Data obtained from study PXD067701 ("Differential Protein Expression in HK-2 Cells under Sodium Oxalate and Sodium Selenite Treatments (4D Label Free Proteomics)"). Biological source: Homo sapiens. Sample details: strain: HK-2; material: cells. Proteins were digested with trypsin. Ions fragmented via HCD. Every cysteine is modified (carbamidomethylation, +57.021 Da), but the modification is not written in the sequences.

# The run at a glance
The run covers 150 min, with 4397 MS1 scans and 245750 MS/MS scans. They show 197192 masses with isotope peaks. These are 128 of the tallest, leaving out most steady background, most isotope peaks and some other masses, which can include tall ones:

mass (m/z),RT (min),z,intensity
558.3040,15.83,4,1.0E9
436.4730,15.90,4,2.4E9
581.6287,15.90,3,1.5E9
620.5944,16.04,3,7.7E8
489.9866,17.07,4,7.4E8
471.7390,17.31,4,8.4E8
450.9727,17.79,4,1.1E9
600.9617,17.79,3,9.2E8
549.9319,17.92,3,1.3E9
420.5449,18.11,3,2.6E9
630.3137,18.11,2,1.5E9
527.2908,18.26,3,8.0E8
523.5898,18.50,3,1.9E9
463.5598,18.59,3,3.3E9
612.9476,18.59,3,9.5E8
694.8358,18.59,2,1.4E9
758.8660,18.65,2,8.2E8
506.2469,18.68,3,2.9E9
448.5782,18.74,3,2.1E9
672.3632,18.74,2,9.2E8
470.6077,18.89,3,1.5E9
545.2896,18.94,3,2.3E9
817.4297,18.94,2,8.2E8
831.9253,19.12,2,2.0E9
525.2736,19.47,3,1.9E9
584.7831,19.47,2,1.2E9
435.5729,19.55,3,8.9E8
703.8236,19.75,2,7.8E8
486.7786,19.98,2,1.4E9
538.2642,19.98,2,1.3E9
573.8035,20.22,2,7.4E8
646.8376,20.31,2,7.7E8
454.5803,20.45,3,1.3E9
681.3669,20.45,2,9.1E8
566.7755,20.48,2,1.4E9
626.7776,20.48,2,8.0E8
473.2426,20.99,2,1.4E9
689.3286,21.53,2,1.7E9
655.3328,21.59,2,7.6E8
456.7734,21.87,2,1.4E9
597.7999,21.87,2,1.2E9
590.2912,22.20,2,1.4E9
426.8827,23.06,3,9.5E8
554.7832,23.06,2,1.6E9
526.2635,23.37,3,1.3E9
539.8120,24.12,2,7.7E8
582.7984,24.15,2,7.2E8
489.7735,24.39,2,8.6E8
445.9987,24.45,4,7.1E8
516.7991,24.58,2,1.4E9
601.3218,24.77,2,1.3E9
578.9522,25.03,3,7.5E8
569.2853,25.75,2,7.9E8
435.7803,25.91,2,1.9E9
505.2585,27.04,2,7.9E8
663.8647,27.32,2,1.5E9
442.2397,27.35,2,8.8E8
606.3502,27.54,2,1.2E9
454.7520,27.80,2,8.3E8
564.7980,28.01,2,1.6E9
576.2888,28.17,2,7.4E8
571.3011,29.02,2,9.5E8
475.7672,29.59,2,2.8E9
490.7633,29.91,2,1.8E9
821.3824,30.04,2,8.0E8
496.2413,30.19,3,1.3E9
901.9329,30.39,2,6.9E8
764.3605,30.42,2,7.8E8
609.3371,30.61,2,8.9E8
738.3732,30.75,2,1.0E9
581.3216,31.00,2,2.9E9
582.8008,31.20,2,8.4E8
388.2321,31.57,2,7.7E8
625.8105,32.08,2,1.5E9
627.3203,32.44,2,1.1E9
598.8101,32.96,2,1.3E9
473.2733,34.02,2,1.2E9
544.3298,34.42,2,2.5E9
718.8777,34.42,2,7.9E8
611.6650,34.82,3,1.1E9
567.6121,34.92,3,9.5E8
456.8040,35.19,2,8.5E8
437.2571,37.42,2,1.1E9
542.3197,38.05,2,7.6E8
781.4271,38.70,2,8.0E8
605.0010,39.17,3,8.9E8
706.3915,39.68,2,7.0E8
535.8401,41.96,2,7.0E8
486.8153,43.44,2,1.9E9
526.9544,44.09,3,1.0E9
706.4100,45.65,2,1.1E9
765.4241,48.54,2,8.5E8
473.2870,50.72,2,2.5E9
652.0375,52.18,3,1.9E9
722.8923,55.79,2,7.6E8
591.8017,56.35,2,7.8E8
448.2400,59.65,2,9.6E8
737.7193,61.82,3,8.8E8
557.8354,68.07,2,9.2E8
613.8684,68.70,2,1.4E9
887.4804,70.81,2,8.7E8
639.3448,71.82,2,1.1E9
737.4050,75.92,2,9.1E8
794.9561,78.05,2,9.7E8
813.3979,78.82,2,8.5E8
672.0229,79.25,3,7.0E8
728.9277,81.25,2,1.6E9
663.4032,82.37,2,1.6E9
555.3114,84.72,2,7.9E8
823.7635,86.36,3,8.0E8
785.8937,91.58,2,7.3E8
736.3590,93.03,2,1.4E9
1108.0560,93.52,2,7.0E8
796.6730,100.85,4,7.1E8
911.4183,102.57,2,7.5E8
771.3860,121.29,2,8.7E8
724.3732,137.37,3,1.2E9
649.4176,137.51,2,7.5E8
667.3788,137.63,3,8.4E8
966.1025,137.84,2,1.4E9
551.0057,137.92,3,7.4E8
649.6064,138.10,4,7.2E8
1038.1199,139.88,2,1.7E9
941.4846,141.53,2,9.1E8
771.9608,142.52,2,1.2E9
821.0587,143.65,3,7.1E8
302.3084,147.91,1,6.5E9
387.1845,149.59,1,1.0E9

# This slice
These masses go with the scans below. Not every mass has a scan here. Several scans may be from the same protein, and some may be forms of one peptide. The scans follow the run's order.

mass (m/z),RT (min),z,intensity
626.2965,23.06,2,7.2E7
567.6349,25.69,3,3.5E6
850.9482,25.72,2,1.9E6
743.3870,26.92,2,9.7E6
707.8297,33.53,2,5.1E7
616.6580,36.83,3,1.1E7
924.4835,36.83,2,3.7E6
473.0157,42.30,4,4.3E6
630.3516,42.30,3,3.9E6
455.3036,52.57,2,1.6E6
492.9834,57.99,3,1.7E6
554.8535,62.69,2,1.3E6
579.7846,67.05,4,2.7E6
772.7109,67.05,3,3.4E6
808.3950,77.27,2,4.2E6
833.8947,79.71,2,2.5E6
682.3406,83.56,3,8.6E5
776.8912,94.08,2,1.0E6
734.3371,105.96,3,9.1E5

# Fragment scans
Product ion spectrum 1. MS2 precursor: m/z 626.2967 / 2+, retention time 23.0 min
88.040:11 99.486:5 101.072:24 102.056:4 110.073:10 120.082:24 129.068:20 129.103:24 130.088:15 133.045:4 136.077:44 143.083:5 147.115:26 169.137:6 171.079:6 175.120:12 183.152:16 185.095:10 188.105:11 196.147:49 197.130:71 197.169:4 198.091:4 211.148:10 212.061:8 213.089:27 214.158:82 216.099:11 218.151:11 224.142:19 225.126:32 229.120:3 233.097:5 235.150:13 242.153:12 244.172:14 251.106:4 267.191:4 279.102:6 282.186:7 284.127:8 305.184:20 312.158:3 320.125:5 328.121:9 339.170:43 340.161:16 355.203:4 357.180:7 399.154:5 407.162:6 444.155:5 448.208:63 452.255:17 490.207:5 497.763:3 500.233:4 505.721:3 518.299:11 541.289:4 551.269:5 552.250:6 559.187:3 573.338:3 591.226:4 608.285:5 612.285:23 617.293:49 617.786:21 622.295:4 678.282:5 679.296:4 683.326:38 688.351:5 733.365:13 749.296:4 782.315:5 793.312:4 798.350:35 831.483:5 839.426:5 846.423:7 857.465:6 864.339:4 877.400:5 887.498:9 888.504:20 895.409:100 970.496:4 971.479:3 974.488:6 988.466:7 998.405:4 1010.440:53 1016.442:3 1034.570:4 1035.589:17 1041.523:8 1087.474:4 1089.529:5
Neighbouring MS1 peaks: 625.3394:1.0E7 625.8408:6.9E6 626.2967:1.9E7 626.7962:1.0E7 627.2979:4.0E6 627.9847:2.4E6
Rank 1: QIDPDACFSAK
Assignment confidence: confident
From: Non-selective voltage-gated ion channel VDAC1 (VDAC1, P21796)
Annotation:
D immonium: 88.040
a1: 101.072
F immonium: 120.082
y1-H2O: 129.103
y1-NH3: 130.088
C(cam) immonium: 133.045
y1: 147.115
internal DP-CO: 185.095
internal DP: 213.089
a2: 214.158
y2: 218.151
b2-H2O: 224.142
b2-NH3: 225.126
internal ID: 229.120
b2: 242.153
internal PDA: 284.127
y3: 305.184
b3-H2O: 339.170
b3: 357.180
internal DPDA: 399.154
y8²⁺: 448.208
y4: 452.255
y9²⁺: 505.721
internal PDACF: 591.226
y5: 612.285
p-H2O²⁺: 617.293
p-NH3²⁺: 617.786
b6-H2O: 622.295
y6: 683.326
b7-H2O: 782.315
y7: 798.350
y8-H2O: 877.400
y8: 895.409
y9: 1010.440
b9-H2O: 1016.442
b10-H2O: 1087.474

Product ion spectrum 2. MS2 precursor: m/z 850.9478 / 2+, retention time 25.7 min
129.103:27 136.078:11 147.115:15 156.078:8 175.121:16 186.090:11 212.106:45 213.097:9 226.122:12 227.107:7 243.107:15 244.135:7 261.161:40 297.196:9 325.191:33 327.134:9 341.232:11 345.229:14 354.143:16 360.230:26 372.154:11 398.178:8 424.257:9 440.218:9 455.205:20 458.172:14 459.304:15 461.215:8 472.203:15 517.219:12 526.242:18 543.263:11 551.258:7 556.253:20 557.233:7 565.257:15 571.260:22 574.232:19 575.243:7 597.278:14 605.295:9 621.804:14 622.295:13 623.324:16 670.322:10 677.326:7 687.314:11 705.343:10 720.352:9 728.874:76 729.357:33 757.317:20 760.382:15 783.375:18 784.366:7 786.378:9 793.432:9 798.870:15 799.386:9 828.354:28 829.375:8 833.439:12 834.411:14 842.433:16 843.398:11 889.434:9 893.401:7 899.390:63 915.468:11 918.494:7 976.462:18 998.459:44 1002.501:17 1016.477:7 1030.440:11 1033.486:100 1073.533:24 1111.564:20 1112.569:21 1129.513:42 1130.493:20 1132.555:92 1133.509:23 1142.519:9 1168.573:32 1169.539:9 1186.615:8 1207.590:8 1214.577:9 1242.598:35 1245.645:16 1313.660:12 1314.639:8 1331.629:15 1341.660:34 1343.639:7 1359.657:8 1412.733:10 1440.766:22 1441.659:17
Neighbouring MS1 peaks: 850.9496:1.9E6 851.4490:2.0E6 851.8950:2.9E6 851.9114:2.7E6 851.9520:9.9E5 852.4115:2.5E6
Rank 1: DAERPVDCSVIVVNK
Assignment confidence: confident
From: Nuclear receptor coactivator 5 (NCOA5, Q9HCD5)
Annotation:
y1-H2O: 129.103
y1: 147.115
y2-NH3: 244.135
y2: 261.161
y3: 360.230
y4: 459.304
b8²⁺: 472.203
b5-H2O: 551.258
b10-H2O²⁺: 556.253
b10²⁺: 565.257
b11²⁺: 621.804
b7: 783.375
y14²⁺: 793.432
p-NH3²⁺: 842.433
b9: 1030.440
b10: 1129.513
b11: 1242.598
b12: 1341.660

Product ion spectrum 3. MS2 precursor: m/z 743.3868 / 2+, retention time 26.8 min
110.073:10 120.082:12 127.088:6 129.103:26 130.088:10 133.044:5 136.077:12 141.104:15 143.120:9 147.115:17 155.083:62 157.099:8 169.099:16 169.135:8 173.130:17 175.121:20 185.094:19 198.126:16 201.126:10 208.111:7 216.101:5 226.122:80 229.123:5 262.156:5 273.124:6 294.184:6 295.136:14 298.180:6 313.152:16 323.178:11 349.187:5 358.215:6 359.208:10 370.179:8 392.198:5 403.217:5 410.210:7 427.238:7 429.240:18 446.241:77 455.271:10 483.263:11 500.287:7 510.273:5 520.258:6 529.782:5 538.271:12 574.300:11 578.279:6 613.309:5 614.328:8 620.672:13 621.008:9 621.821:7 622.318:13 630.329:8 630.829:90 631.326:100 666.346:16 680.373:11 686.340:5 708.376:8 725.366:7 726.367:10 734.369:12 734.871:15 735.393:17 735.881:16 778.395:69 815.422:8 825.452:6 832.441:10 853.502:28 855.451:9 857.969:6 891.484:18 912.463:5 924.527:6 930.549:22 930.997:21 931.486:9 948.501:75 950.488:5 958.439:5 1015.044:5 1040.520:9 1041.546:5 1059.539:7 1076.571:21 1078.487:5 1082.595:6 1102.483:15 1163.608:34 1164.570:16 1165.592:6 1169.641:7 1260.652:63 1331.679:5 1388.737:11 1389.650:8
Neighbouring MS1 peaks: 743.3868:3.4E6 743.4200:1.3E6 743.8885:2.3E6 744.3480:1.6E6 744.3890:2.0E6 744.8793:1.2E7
Rank 1: PGAPSQGLFGQPSSR
Assignment confidence: confident
From: Nuclear receptor coactivator 5 (NCOA5, Q9HCD5)
Annotation:
F immonium: 120.082
a2: 127.088
internal AP-CO: 141.104
b2: 155.083
internal PS-CO: 157.099
internal AP: 169.099
y1: 175.121
internal PS: 185.094
a3: 198.126
b3-H2O: 208.111
internal SQ: 216.101
b3: 226.122
y2: 262.156
internal SQG: 273.124
internal PSQ: 313.152
b4: 323.178
y3: 349.187
internal PSQG: 370.179
b5-H2O: 392.198
b5: 410.210
y4: 446.241
internal PSQGL: 483.263
a6: 510.273
b6-H2O: 520.258
y10-H2O²⁺: 529.782
b6: 538.271
y5: 574.300
y6-H2O: 613.309
y12-H2O²⁺: 621.821
y12-NH3²⁺: 622.318
internal PSQGLF: 630.329
y12²⁺: 630.829
y6: 631.326
y13²⁺: 666.346
y14-NH3²⁺: 686.340
b8: 708.376
p-H2O²⁺: 734.369
p-NH3²⁺: 734.871
y7: 778.395
b9: 855.451
y8: 891.484
b10: 912.463
y9-NH3: 931.486
y9: 948.501
b11: 1040.520
y10-NH3: 1059.539
y10: 1076.571
y11: 1163.608
y12: 1260.652
y13: 1331.679

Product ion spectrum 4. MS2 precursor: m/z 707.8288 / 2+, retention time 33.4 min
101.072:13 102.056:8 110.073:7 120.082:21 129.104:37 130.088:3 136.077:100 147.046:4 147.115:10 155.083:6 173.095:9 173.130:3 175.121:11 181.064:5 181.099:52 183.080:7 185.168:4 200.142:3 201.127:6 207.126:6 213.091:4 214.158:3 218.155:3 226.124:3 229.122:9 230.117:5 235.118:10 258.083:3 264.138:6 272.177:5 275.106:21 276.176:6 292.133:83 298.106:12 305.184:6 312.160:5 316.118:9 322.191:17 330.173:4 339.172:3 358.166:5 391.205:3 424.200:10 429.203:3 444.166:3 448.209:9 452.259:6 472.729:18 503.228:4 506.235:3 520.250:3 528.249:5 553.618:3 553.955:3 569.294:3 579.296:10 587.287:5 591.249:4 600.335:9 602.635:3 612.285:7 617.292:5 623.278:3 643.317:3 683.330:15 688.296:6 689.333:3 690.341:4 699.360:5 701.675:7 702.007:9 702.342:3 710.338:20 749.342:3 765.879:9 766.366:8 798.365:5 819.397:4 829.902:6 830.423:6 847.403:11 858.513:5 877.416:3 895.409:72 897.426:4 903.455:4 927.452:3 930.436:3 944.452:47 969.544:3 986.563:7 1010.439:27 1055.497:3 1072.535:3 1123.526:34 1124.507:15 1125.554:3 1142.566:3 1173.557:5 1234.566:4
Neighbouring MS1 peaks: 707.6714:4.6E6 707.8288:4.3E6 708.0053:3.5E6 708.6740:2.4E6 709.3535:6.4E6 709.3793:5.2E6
Against scan 1, the neutral mass is about 163.06 Da heavier. The peaks in common include that scan's y3, y4, y5, y6, y7, y8, y8²⁺ and y9. Moved by the same mass: that scan's b3 to 520.250 (b4 here).
Rank 1: YQIDPDACFSAK
Assignment confidence: confident
From: Non-selective voltage-gated ion channel VDAC1 (VDAC1, P21796)
Annotation:
Q immonium: 101.072
F immonium: 120.082
y1-H2O: 129.104
y1-NH3: 130.088
Y immonium: 136.077
y1: 147.115
y2-H2O: 200.142
y2-NH3: 201.127
internal DP: 213.091
y2: 218.155
internal ID: 229.122
a2: 264.138
b2-NH3: 275.106
b2: 292.133
y3: 305.184
y8²⁺: 448.209
y4: 452.259
b4-NH3: 503.228
b4: 520.250
y5: 612.285
b5: 617.292
y6: 683.330
y7: 798.365
y8: 895.409
y9: 1010.439
y10: 1123.526
y11-NH3: 1234.566
Another precursor seems to contribute: EADFKDLETQPHMQEFR (3+, m/z 707.67): y1 175.121, b3 316.118, y2 322.191, y4 579.296, y5 710.338, b7 819.397, y6 847.403, y7 944.452, y9 1173.557

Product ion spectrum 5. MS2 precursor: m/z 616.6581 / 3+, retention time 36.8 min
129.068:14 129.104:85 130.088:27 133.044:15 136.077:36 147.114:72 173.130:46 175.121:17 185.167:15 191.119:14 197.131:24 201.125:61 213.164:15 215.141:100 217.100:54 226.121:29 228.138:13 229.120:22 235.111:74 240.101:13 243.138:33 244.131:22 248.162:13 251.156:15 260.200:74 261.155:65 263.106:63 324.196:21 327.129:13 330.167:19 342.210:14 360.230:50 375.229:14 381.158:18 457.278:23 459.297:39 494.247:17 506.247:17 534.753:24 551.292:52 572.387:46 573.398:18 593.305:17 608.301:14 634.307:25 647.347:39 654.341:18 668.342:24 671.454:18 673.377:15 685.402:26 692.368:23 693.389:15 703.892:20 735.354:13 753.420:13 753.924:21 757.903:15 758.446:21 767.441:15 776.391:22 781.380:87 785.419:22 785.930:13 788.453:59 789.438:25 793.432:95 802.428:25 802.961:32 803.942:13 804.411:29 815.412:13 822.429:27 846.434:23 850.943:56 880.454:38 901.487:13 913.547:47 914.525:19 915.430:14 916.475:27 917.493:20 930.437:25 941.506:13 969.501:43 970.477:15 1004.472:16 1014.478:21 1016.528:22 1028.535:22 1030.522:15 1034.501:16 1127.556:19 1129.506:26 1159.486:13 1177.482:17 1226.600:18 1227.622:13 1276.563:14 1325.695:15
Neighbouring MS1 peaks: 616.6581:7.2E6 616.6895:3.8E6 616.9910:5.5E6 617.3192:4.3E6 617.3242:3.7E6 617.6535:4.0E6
Compared with scan 2, this peptide measures about 147.07 Da heavier. Recurring here: that scan's y1, y2, y3, y4 and y14²⁺. Moved by the same mass: scan 2's b7 to 930.437 (b8 here), b10 to 1276.563 (b11 here).
Rank 1: FDAERPVDCSVIVVNK
Assignment confidence: confident
From: Nuclear receptor coactivator 5 (NCOA5, Q9HCD5)
Annotation:
y1-H2O: 129.104
y1-NH3: 130.088
C(cam) immonium: 133.044
y1: 147.114
a2: 235.111
y2-NH3: 244.131
y2: 261.155
b2: 263.106
y3: 360.230
y4: 459.297
y5: 572.387
y6: 671.454
y12²⁺: 693.389
y13²⁺: 757.903
y14²⁺: 793.432
b7: 815.412
y15²⁺: 850.943
y8-NH3: 901.487
b8: 930.437
y9-NH3: 1016.528
b10-H2O: 1159.486
b10: 1177.482
b11: 1276.563
Another precursor seems to contribute: ERPPAPSSFVFQEETK (3+, m/z 616.98): y2 248.162, y4 506.247, y5 634.307, y6 781.380, y7 880.454

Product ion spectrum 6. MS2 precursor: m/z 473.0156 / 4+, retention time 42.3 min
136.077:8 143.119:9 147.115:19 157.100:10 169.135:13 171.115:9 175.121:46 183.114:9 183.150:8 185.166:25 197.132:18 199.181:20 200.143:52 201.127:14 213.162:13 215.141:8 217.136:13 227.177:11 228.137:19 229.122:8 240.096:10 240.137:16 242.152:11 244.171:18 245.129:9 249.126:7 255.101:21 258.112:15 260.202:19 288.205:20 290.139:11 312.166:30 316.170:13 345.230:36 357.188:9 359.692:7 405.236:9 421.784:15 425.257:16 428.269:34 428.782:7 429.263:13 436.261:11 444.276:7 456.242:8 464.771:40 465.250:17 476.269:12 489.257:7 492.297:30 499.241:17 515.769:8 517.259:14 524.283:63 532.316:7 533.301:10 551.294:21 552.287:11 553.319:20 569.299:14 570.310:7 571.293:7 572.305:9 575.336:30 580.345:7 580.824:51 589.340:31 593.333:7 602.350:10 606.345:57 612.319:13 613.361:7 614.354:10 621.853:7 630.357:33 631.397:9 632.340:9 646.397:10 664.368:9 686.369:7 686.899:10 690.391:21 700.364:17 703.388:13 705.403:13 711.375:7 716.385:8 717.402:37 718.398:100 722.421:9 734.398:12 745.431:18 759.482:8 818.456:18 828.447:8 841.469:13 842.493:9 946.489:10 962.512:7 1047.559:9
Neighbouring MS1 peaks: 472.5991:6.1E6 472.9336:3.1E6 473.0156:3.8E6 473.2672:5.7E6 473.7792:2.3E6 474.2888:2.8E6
Rank 1: GGSPFAIVITQQHQIHR
Assignment confidence: confident
From: Nuclear receptor coactivator 5 (NCOA5, Q9HCD5)
Annotation:
y1: 175.121
y7³⁺: 316.170
y3: 425.257
y7-NH3²⁺: 465.250
b6-H2O: 499.241
y8-NH3²⁺: 515.769
y8²⁺: 524.283
y4: 553.319
b16³⁺: 572.305
y9²⁺: 580.824
b7-H2O: 612.319
y10-NH3²⁺: 621.853
y10²⁺: 630.357
y11²⁺: 686.899
y5: 690.391
b8-H2O: 711.375
y12²⁺: 722.421
y6: 818.456
b9: 842.493
y7: 946.489
y8: 1047.559

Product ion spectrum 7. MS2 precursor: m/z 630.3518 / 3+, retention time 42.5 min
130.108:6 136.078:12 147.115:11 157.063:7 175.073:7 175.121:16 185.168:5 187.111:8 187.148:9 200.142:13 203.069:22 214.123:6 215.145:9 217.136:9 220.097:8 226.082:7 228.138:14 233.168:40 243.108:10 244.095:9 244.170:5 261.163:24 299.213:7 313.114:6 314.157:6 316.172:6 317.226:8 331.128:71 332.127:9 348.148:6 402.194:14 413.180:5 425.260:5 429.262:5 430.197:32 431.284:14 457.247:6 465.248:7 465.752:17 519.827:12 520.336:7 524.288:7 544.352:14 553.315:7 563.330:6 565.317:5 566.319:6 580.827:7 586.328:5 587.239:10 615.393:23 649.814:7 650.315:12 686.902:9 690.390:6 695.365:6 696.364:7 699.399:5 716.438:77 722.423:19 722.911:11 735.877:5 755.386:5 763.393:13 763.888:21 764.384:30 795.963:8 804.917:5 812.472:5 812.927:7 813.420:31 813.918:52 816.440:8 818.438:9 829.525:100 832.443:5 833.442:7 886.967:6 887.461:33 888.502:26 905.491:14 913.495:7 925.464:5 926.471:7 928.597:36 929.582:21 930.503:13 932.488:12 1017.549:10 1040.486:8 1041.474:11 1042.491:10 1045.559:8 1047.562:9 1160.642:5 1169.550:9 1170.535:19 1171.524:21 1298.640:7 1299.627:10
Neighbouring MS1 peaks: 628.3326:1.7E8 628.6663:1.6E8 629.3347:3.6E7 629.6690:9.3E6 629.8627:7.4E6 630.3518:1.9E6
Same neutral mass as scan 6, in a different charge state and at about the same time. Recurring here: that scan's y3, y5, y6, y8, y8²⁺, y9²⁺, y11²⁺ and y12²⁺.
Rank 1: GGSPFAIVITQQHQIHR
Assignment confidence: fairly confident
From: Nuclear receptor coactivator 5 (NCOA5, Q9HCD5)
Annotation:
y1: 175.121
y3: 425.260
y7-NH3²⁺: 465.248
y8²⁺: 524.288
y9²⁺: 580.827
y11²⁺: 686.902
y5: 690.390
y12²⁺: 722.423
y13²⁺: 795.963
y6: 818.438
y8: 1047.562
y9: 1160.642
Another precursor seems to contribute: SDQVITAINGIK (2+, m/z 629.86): y1 147.115, b2 203.069, b3 331.128, b4 430.197, y5 544.352, y6 615.393, y7 716.438, y8 829.525, y9 928.597

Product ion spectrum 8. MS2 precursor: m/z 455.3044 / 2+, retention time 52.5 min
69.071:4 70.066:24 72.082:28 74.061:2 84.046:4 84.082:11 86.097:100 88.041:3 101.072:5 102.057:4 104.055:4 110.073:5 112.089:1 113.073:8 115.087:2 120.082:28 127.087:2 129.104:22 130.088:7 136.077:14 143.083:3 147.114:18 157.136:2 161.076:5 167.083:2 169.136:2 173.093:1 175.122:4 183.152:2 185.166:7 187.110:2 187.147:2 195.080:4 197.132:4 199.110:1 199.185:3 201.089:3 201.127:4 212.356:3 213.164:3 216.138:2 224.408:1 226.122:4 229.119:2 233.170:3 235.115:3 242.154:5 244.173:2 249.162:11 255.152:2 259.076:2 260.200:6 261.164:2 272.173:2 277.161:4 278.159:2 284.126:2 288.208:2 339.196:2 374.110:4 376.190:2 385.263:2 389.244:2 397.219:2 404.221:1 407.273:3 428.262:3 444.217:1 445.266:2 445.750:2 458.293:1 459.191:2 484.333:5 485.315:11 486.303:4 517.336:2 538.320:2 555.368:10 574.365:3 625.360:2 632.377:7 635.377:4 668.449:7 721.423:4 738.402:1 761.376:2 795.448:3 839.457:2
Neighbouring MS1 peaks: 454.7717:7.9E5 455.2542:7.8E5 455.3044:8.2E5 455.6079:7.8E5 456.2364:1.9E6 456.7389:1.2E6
Rank 1: AAVLAVLPR
Assignment confidence: leaning
From: Probable rRNA-processing protein EBP2 (EBNA1BP2, Q99848), if the peptide is right
Annotation:
P immonium: 70.066
V immonium: 72.082
L/I immonium: 86.097
R-NH3 immonium: 112.089
a2: 115.087
b2: 143.083
y1: 175.122
b3: 242.154
y2-NH3: 255.152
y2: 272.173
y3: 385.263
y4: 484.333
y5: 555.368
y6: 668.449

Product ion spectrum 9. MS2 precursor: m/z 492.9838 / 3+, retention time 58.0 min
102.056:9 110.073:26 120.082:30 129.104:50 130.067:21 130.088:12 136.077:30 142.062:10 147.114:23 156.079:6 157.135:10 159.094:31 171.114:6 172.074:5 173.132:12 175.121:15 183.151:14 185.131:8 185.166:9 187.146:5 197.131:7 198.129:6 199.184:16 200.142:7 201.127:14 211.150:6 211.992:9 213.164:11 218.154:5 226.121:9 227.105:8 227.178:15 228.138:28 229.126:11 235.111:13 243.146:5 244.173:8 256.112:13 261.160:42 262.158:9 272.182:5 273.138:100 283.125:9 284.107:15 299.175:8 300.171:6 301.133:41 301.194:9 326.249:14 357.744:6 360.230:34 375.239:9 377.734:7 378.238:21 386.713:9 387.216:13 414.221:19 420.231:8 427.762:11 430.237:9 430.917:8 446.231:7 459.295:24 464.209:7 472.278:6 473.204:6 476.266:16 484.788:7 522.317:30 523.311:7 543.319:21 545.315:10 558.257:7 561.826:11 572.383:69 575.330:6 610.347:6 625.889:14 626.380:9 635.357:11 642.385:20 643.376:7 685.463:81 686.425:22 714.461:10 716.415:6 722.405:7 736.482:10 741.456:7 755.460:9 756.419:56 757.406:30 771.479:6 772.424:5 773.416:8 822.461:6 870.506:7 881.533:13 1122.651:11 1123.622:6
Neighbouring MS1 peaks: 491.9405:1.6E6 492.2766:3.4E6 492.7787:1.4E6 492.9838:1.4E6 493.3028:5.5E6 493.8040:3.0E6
Rank 1: LLKPGLNVVLEGPK
Assignment confidence: confident
From: Probable rRNA-processing protein EBP2 (EBNA1BP2, Q99848)
Annotation:
E immonium: 102.056
y1-H2O: 129.104
y1-NH3: 130.088
y1: 147.114
a2: 199.184
b4-NH3²⁺: 218.154
b2: 227.178
y2: 244.173
y3: 301.194
b7-NH3²⁺: 360.230
y4: 430.237
b9-NH3²⁺: 459.295
y9²⁺: 484.788
y5: 543.319
y11²⁺: 561.826
y12²⁺: 625.889
y6: 642.385
b7: 736.482
y7: 741.456
y11: 1122.651

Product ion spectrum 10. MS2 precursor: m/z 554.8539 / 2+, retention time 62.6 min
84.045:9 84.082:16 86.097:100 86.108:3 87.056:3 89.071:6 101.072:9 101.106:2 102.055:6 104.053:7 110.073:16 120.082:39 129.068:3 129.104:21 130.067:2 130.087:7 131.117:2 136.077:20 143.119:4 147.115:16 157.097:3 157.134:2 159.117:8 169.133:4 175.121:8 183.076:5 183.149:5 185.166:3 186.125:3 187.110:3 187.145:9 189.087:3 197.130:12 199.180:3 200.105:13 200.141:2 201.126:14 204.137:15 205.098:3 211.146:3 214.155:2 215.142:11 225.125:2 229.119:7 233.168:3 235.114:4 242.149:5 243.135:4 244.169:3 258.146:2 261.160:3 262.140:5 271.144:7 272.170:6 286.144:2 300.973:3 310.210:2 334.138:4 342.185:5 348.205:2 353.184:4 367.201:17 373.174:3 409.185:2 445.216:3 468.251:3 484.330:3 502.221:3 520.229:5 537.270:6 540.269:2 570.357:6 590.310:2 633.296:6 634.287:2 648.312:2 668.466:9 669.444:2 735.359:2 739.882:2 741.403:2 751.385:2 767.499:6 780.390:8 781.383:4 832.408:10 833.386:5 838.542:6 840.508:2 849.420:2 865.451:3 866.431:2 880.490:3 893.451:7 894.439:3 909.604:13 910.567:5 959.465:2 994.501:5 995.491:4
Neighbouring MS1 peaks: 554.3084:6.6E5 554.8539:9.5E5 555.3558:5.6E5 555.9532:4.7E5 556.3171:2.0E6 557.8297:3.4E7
Rank 1: AQAAVLAVLPR
Assignment confidence: doubtful
From: Probable rRNA-processing protein EBP2 (EBNA1BP2, Q99848), if the peptide is right
Annotation:
Q-NH3 immonium: 84.045
L/I immonium: 86.097
Q immonium: 101.072
y1: 175.121
b2-NH3: 183.076
b2: 200.105
b3: 271.144
y2: 272.170
b4: 342.185
y4: 484.330
y6: 668.466
y8: 838.542
y9: 909.604

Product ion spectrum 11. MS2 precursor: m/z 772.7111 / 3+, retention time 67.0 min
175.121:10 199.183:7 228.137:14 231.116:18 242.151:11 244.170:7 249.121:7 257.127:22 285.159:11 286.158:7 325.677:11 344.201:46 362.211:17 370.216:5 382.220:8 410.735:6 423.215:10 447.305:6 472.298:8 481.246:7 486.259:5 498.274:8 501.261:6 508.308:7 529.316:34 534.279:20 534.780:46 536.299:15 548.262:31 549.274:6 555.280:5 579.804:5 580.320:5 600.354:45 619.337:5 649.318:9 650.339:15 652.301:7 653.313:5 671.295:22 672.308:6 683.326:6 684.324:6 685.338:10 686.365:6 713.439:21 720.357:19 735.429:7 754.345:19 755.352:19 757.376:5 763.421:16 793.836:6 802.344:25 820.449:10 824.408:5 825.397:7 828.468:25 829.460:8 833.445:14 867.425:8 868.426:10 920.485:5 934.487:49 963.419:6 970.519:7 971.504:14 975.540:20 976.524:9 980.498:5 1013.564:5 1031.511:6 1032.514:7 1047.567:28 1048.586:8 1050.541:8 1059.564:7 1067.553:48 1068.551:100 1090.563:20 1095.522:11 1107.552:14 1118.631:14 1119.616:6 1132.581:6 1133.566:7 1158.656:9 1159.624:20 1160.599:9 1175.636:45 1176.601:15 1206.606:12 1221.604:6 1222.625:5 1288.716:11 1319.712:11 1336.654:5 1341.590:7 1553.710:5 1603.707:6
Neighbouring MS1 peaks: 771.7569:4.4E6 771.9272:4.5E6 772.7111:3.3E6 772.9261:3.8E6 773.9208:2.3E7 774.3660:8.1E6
Rank 1: REHINLGCDMDFDIAGPSIR
Assignment confidence: confident
From: Non-selective voltage-gated ion channel VDAC1 (VDAC1, P21796)
Annotation:
y1: 175.121
y4-NH3²⁺: 228.137
internal IAG: 242.151
internal NLG: 285.159
b2: 286.158
b5²⁺: 325.677
b6²⁺: 382.220
b7²⁺: 410.735
b3: 423.215
y4: 472.298
a4: 508.308
y5: 529.316
b4: 536.299
b9²⁺: 548.262
y6: 600.354
b5: 650.339
b11²⁺: 671.295
y7: 713.439
b6: 763.421
b13-NH3²⁺: 793.836
b13²⁺: 802.344
b7: 820.449
y8: 828.468
y9: 975.540
b8: 980.498
y10: 1090.563
b9: 1095.522
y11: 1221.604
y12: 1336.654
b11: 1341.590
y14: 1553.710
b13: 1603.707

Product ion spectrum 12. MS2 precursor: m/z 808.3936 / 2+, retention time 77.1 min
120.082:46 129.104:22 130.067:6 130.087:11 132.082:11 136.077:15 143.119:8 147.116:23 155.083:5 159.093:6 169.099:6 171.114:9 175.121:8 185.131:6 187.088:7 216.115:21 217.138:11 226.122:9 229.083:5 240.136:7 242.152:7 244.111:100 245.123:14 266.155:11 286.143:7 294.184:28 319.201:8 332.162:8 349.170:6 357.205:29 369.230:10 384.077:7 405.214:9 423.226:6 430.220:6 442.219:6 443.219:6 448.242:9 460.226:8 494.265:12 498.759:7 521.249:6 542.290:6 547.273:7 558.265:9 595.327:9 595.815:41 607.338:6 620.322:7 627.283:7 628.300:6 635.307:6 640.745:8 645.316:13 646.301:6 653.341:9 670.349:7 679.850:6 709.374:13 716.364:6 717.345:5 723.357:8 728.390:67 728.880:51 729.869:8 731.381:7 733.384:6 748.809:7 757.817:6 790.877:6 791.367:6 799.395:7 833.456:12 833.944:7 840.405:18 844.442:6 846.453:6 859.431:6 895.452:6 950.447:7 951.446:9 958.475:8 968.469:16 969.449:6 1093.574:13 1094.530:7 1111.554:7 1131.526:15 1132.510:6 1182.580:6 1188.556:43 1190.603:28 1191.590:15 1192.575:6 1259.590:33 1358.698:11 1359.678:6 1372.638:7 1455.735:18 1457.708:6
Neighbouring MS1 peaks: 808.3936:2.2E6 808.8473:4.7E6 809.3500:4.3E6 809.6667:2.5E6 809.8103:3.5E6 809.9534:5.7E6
Rank 1: GWLAGYQMNFETAK
Assignment confidence: confident
From: Non-selective voltage-gated ion channel VDAC1 (VDAC1, P21796)
Annotation:
F immonium: 120.082
y1-H2O: 129.104
y1-NH3: 130.087
Y immonium: 136.077
y1: 147.116
W immonium: 159.093
a2: 216.115
internal LAG: 242.152
b2: 244.111
y3: 319.201
y4: 448.242
y5: 595.327
y6: 709.374
p-H2O²⁺: 799.395
y7: 840.405
y8-H2O: 950.447
y8-NH3: 951.446
y8: 968.469
y9: 1131.526
y10: 1188.556
y11: 1259.590

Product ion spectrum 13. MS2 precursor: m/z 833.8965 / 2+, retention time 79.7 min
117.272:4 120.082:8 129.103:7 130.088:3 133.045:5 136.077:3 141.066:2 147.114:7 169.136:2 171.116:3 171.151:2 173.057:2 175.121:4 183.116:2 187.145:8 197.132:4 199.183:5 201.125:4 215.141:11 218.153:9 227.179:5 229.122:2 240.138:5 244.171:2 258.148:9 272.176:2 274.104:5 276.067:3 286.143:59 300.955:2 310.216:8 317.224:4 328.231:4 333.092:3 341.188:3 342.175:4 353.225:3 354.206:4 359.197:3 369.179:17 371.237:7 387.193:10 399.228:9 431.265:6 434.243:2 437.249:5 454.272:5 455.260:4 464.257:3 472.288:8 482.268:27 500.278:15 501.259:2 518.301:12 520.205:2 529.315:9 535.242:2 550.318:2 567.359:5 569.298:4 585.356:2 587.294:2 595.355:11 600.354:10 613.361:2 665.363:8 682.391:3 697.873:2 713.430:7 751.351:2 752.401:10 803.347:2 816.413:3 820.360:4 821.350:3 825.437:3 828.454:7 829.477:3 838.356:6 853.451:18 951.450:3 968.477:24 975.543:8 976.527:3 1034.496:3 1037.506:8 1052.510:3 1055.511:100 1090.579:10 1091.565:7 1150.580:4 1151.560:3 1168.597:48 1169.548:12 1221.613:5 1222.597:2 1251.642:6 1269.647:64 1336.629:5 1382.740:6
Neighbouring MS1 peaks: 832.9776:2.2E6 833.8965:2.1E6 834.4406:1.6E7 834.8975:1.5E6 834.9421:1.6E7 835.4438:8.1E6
Against scan 11, this peptide measures about 649.33 Da lighter. Shared peaks include scan 11's y5, y6, y7, y8, y9, y10, y11 and y12. Shifted by that mass: that scan's b7 to 171.116 (b2 here).
Rank 1: LGCDMDFDIAGPSIR
Assignment confidence: fairly confident
From: Non-selective voltage-gated ion channel VDAC1 (VDAC1, P21796)
Annotation:
F immonium: 120.082
C(cam) immonium: 133.045
b2: 171.116
y1: 175.121
y4-H2O: 454.272
y4-NH3: 455.260
y4: 472.288
y5: 529.315
y6: 600.354
y7: 713.430
y8: 828.454
y9: 975.543
y10: 1090.579
y11: 1221.613
y12: 1336.629

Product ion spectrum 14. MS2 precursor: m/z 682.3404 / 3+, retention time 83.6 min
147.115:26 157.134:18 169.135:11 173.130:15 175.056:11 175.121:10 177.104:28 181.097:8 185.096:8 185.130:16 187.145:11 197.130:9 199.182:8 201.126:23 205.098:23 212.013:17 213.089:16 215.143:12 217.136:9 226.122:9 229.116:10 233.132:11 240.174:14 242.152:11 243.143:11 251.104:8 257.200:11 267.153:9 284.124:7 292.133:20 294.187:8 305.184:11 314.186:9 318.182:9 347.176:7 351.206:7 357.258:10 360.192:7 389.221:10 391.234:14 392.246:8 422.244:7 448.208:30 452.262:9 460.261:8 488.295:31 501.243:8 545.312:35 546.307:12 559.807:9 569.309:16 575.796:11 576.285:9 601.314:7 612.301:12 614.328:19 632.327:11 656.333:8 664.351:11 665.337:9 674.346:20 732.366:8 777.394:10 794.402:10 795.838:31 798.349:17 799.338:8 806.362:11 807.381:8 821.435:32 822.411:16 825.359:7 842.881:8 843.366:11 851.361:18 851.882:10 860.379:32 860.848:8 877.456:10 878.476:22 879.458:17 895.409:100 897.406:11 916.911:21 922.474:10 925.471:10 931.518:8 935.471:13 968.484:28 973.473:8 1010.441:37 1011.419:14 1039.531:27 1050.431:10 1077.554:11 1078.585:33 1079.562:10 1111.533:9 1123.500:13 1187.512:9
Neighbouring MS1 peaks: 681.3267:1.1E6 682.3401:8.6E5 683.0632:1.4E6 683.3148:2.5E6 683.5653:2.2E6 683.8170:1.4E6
Against scan 4, the neutral mass is about 630.36 Da heavier. Shared peaks include scan 4's y1, y3, y4, y7, y8, y8²⁺, y9 and y10. Moved by the same mass: that scan's b2 to 922.474 (b8 here).
Rank 1: FGIAAK[Carbamyl]YQIDPDACFSAK
Assignment confidence: fairly confident
From: Non-selective voltage-gated ion channel VDAC1 (VDAC1, P21796)
Annotation:
y1: 147.115
a2: 177.104
y2-NH3: 201.126
b2: 205.098
internal GIA: 242.152
internal PDA: 284.124
y3: 305.184
internal AAK[Carbamyl]: 314.186
b3: 318.182
b4: 389.221
y8²⁺: 448.208
y4: 452.262
b5: 460.261
b10²⁺: 575.796
b6-NH3: 614.328
b7-NH3: 777.394
y7: 798.349
y8: 895.409
b8: 922.474
y9: 1010.441
y10: 1123.500

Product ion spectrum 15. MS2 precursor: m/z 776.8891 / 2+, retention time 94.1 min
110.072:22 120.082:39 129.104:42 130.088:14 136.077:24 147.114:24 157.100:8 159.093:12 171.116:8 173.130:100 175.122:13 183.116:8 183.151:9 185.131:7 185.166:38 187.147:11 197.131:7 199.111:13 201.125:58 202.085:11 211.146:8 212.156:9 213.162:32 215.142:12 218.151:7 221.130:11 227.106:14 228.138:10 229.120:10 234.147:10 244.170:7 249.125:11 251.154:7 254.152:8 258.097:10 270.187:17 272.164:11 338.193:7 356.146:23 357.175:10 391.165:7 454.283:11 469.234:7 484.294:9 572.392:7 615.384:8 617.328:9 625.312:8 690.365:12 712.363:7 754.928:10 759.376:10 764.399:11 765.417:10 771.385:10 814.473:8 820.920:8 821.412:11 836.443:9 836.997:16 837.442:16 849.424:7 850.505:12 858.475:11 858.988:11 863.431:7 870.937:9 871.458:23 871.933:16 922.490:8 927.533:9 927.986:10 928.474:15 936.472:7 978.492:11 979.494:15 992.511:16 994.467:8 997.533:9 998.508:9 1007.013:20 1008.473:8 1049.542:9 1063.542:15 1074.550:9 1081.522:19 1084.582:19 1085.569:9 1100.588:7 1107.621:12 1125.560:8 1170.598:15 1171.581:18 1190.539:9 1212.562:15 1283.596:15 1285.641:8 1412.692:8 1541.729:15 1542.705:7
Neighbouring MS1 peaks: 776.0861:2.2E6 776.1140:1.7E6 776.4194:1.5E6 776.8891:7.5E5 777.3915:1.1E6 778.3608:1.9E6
Rank 1: GVLAMSCINELMSK
Assignment confidence: fairly confident
From: Exportin-6 (XPO6, Q96QU8)
Annotation:
a2: 129.104
y1-NH3: 130.088
y1: 147.114
b2: 157.100
y2: 234.147
b3: 270.187
y8: 994.467
y9: 1081.522
b11-H2O: 1170.598
b11-NH3: 1171.581
y10: 1212.562
y11: 1283.596

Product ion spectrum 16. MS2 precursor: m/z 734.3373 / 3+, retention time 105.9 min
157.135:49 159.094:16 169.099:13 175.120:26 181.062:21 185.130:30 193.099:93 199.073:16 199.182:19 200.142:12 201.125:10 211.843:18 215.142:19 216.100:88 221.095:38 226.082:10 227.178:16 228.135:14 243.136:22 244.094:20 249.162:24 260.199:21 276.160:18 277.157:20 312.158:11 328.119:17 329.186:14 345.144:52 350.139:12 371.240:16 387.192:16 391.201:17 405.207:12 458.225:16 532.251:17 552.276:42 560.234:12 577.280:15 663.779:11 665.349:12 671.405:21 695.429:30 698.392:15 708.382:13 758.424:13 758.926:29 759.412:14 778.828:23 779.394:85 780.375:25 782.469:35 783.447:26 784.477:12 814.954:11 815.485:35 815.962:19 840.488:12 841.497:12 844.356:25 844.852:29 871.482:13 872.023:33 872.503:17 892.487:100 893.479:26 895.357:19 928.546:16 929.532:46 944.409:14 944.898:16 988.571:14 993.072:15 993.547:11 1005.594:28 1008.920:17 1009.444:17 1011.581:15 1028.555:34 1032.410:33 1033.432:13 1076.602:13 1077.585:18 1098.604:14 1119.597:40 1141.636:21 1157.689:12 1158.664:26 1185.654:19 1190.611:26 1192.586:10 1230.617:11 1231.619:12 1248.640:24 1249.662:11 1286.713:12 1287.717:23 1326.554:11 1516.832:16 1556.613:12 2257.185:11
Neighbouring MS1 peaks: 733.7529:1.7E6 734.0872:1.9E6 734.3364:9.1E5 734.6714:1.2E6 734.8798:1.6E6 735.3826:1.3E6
Rank 1: ALESLMTEFFHDCTTNER
Assignment confidence: fairly confident
From: Exportin-6 (XPO6, Q96QU8)
Annotation:
a2: 157.135
y1: 175.120
b2: 185.130
y10²⁺: 663.779
y12²⁺: 778.828
y13²⁺: 844.356
y13²⁺+i: 844.852
y7: 895.357
y15²⁺: 944.409
y16²⁺: 1008.920
y8: 1032.410
y10: 1326.554
y12: 1556.613

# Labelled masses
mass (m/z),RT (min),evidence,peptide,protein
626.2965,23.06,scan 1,QIDPDACFSAK,VDAC1
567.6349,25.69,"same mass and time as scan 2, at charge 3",DAERPVDCSVIVVNK,NCOA5
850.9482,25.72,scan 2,DAERPVDCSVIVVNK,NCOA5
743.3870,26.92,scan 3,PGAPSQGLFGQPSSR,NCOA5
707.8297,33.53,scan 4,YQIDPDACFSAK,VDAC1
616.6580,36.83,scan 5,FDAERPVDCSVIVVNK,NCOA5
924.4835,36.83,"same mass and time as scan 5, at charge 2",FDAERPVDCSVIVVNK,NCOA5
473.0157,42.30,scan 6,GGSPFAIVITQQHQIHR,NCOA5
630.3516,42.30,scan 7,GGSPFAIVITQQHQIHR,NCOA5
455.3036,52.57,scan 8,AAVLAVLPR (uncertain),"EBNA1BP2, if the peptide is right"
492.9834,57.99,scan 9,LLKPGLNVVLEGPK,EBNA1BP2
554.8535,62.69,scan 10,AQAAVLAVLPR (only a guess),"EBNA1BP2, if the peptide is right"
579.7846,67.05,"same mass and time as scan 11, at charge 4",REHINLGCDMDFDIAGPSIR,VDAC1
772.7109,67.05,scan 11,REHINLGCDMDFDIAGPSIR,VDAC1
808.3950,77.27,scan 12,GWLAGYQMNFETAK,VDAC1
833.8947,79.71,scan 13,LGCDMDFDIAGPSIR,VDAC1
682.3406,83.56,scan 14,FGIAAK[Carbamyl]YQIDPDACFSAK,VDAC1
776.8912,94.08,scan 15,GVLAMSCINELMSK,XPO6
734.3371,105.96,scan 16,ALESLMTEFFHDCTTNER,XPO6

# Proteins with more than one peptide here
- Scans 1, 4, 11, 12, 13 and 14: 6 peptides of Non-selective voltage-gated ion channel VDAC1 (VDAC1, P21796). These scans cover residues 120-139, 148-161 and 219-236 of its 283 residues.
- Scans 2, 3, 5, 6 and 7: 4 peptides of Nuclear receptor coactivator 5 (NCOA5, Q9HCD5). These scans cover residues 192-207, 248-264 and 501-515 of its 579 residues.
- Scans 15 and 16: 2 peptides of Exportin-6 (XPO6, Q96QU8). These scans cover residues 10-27 and 309-322 of its 1125 residues.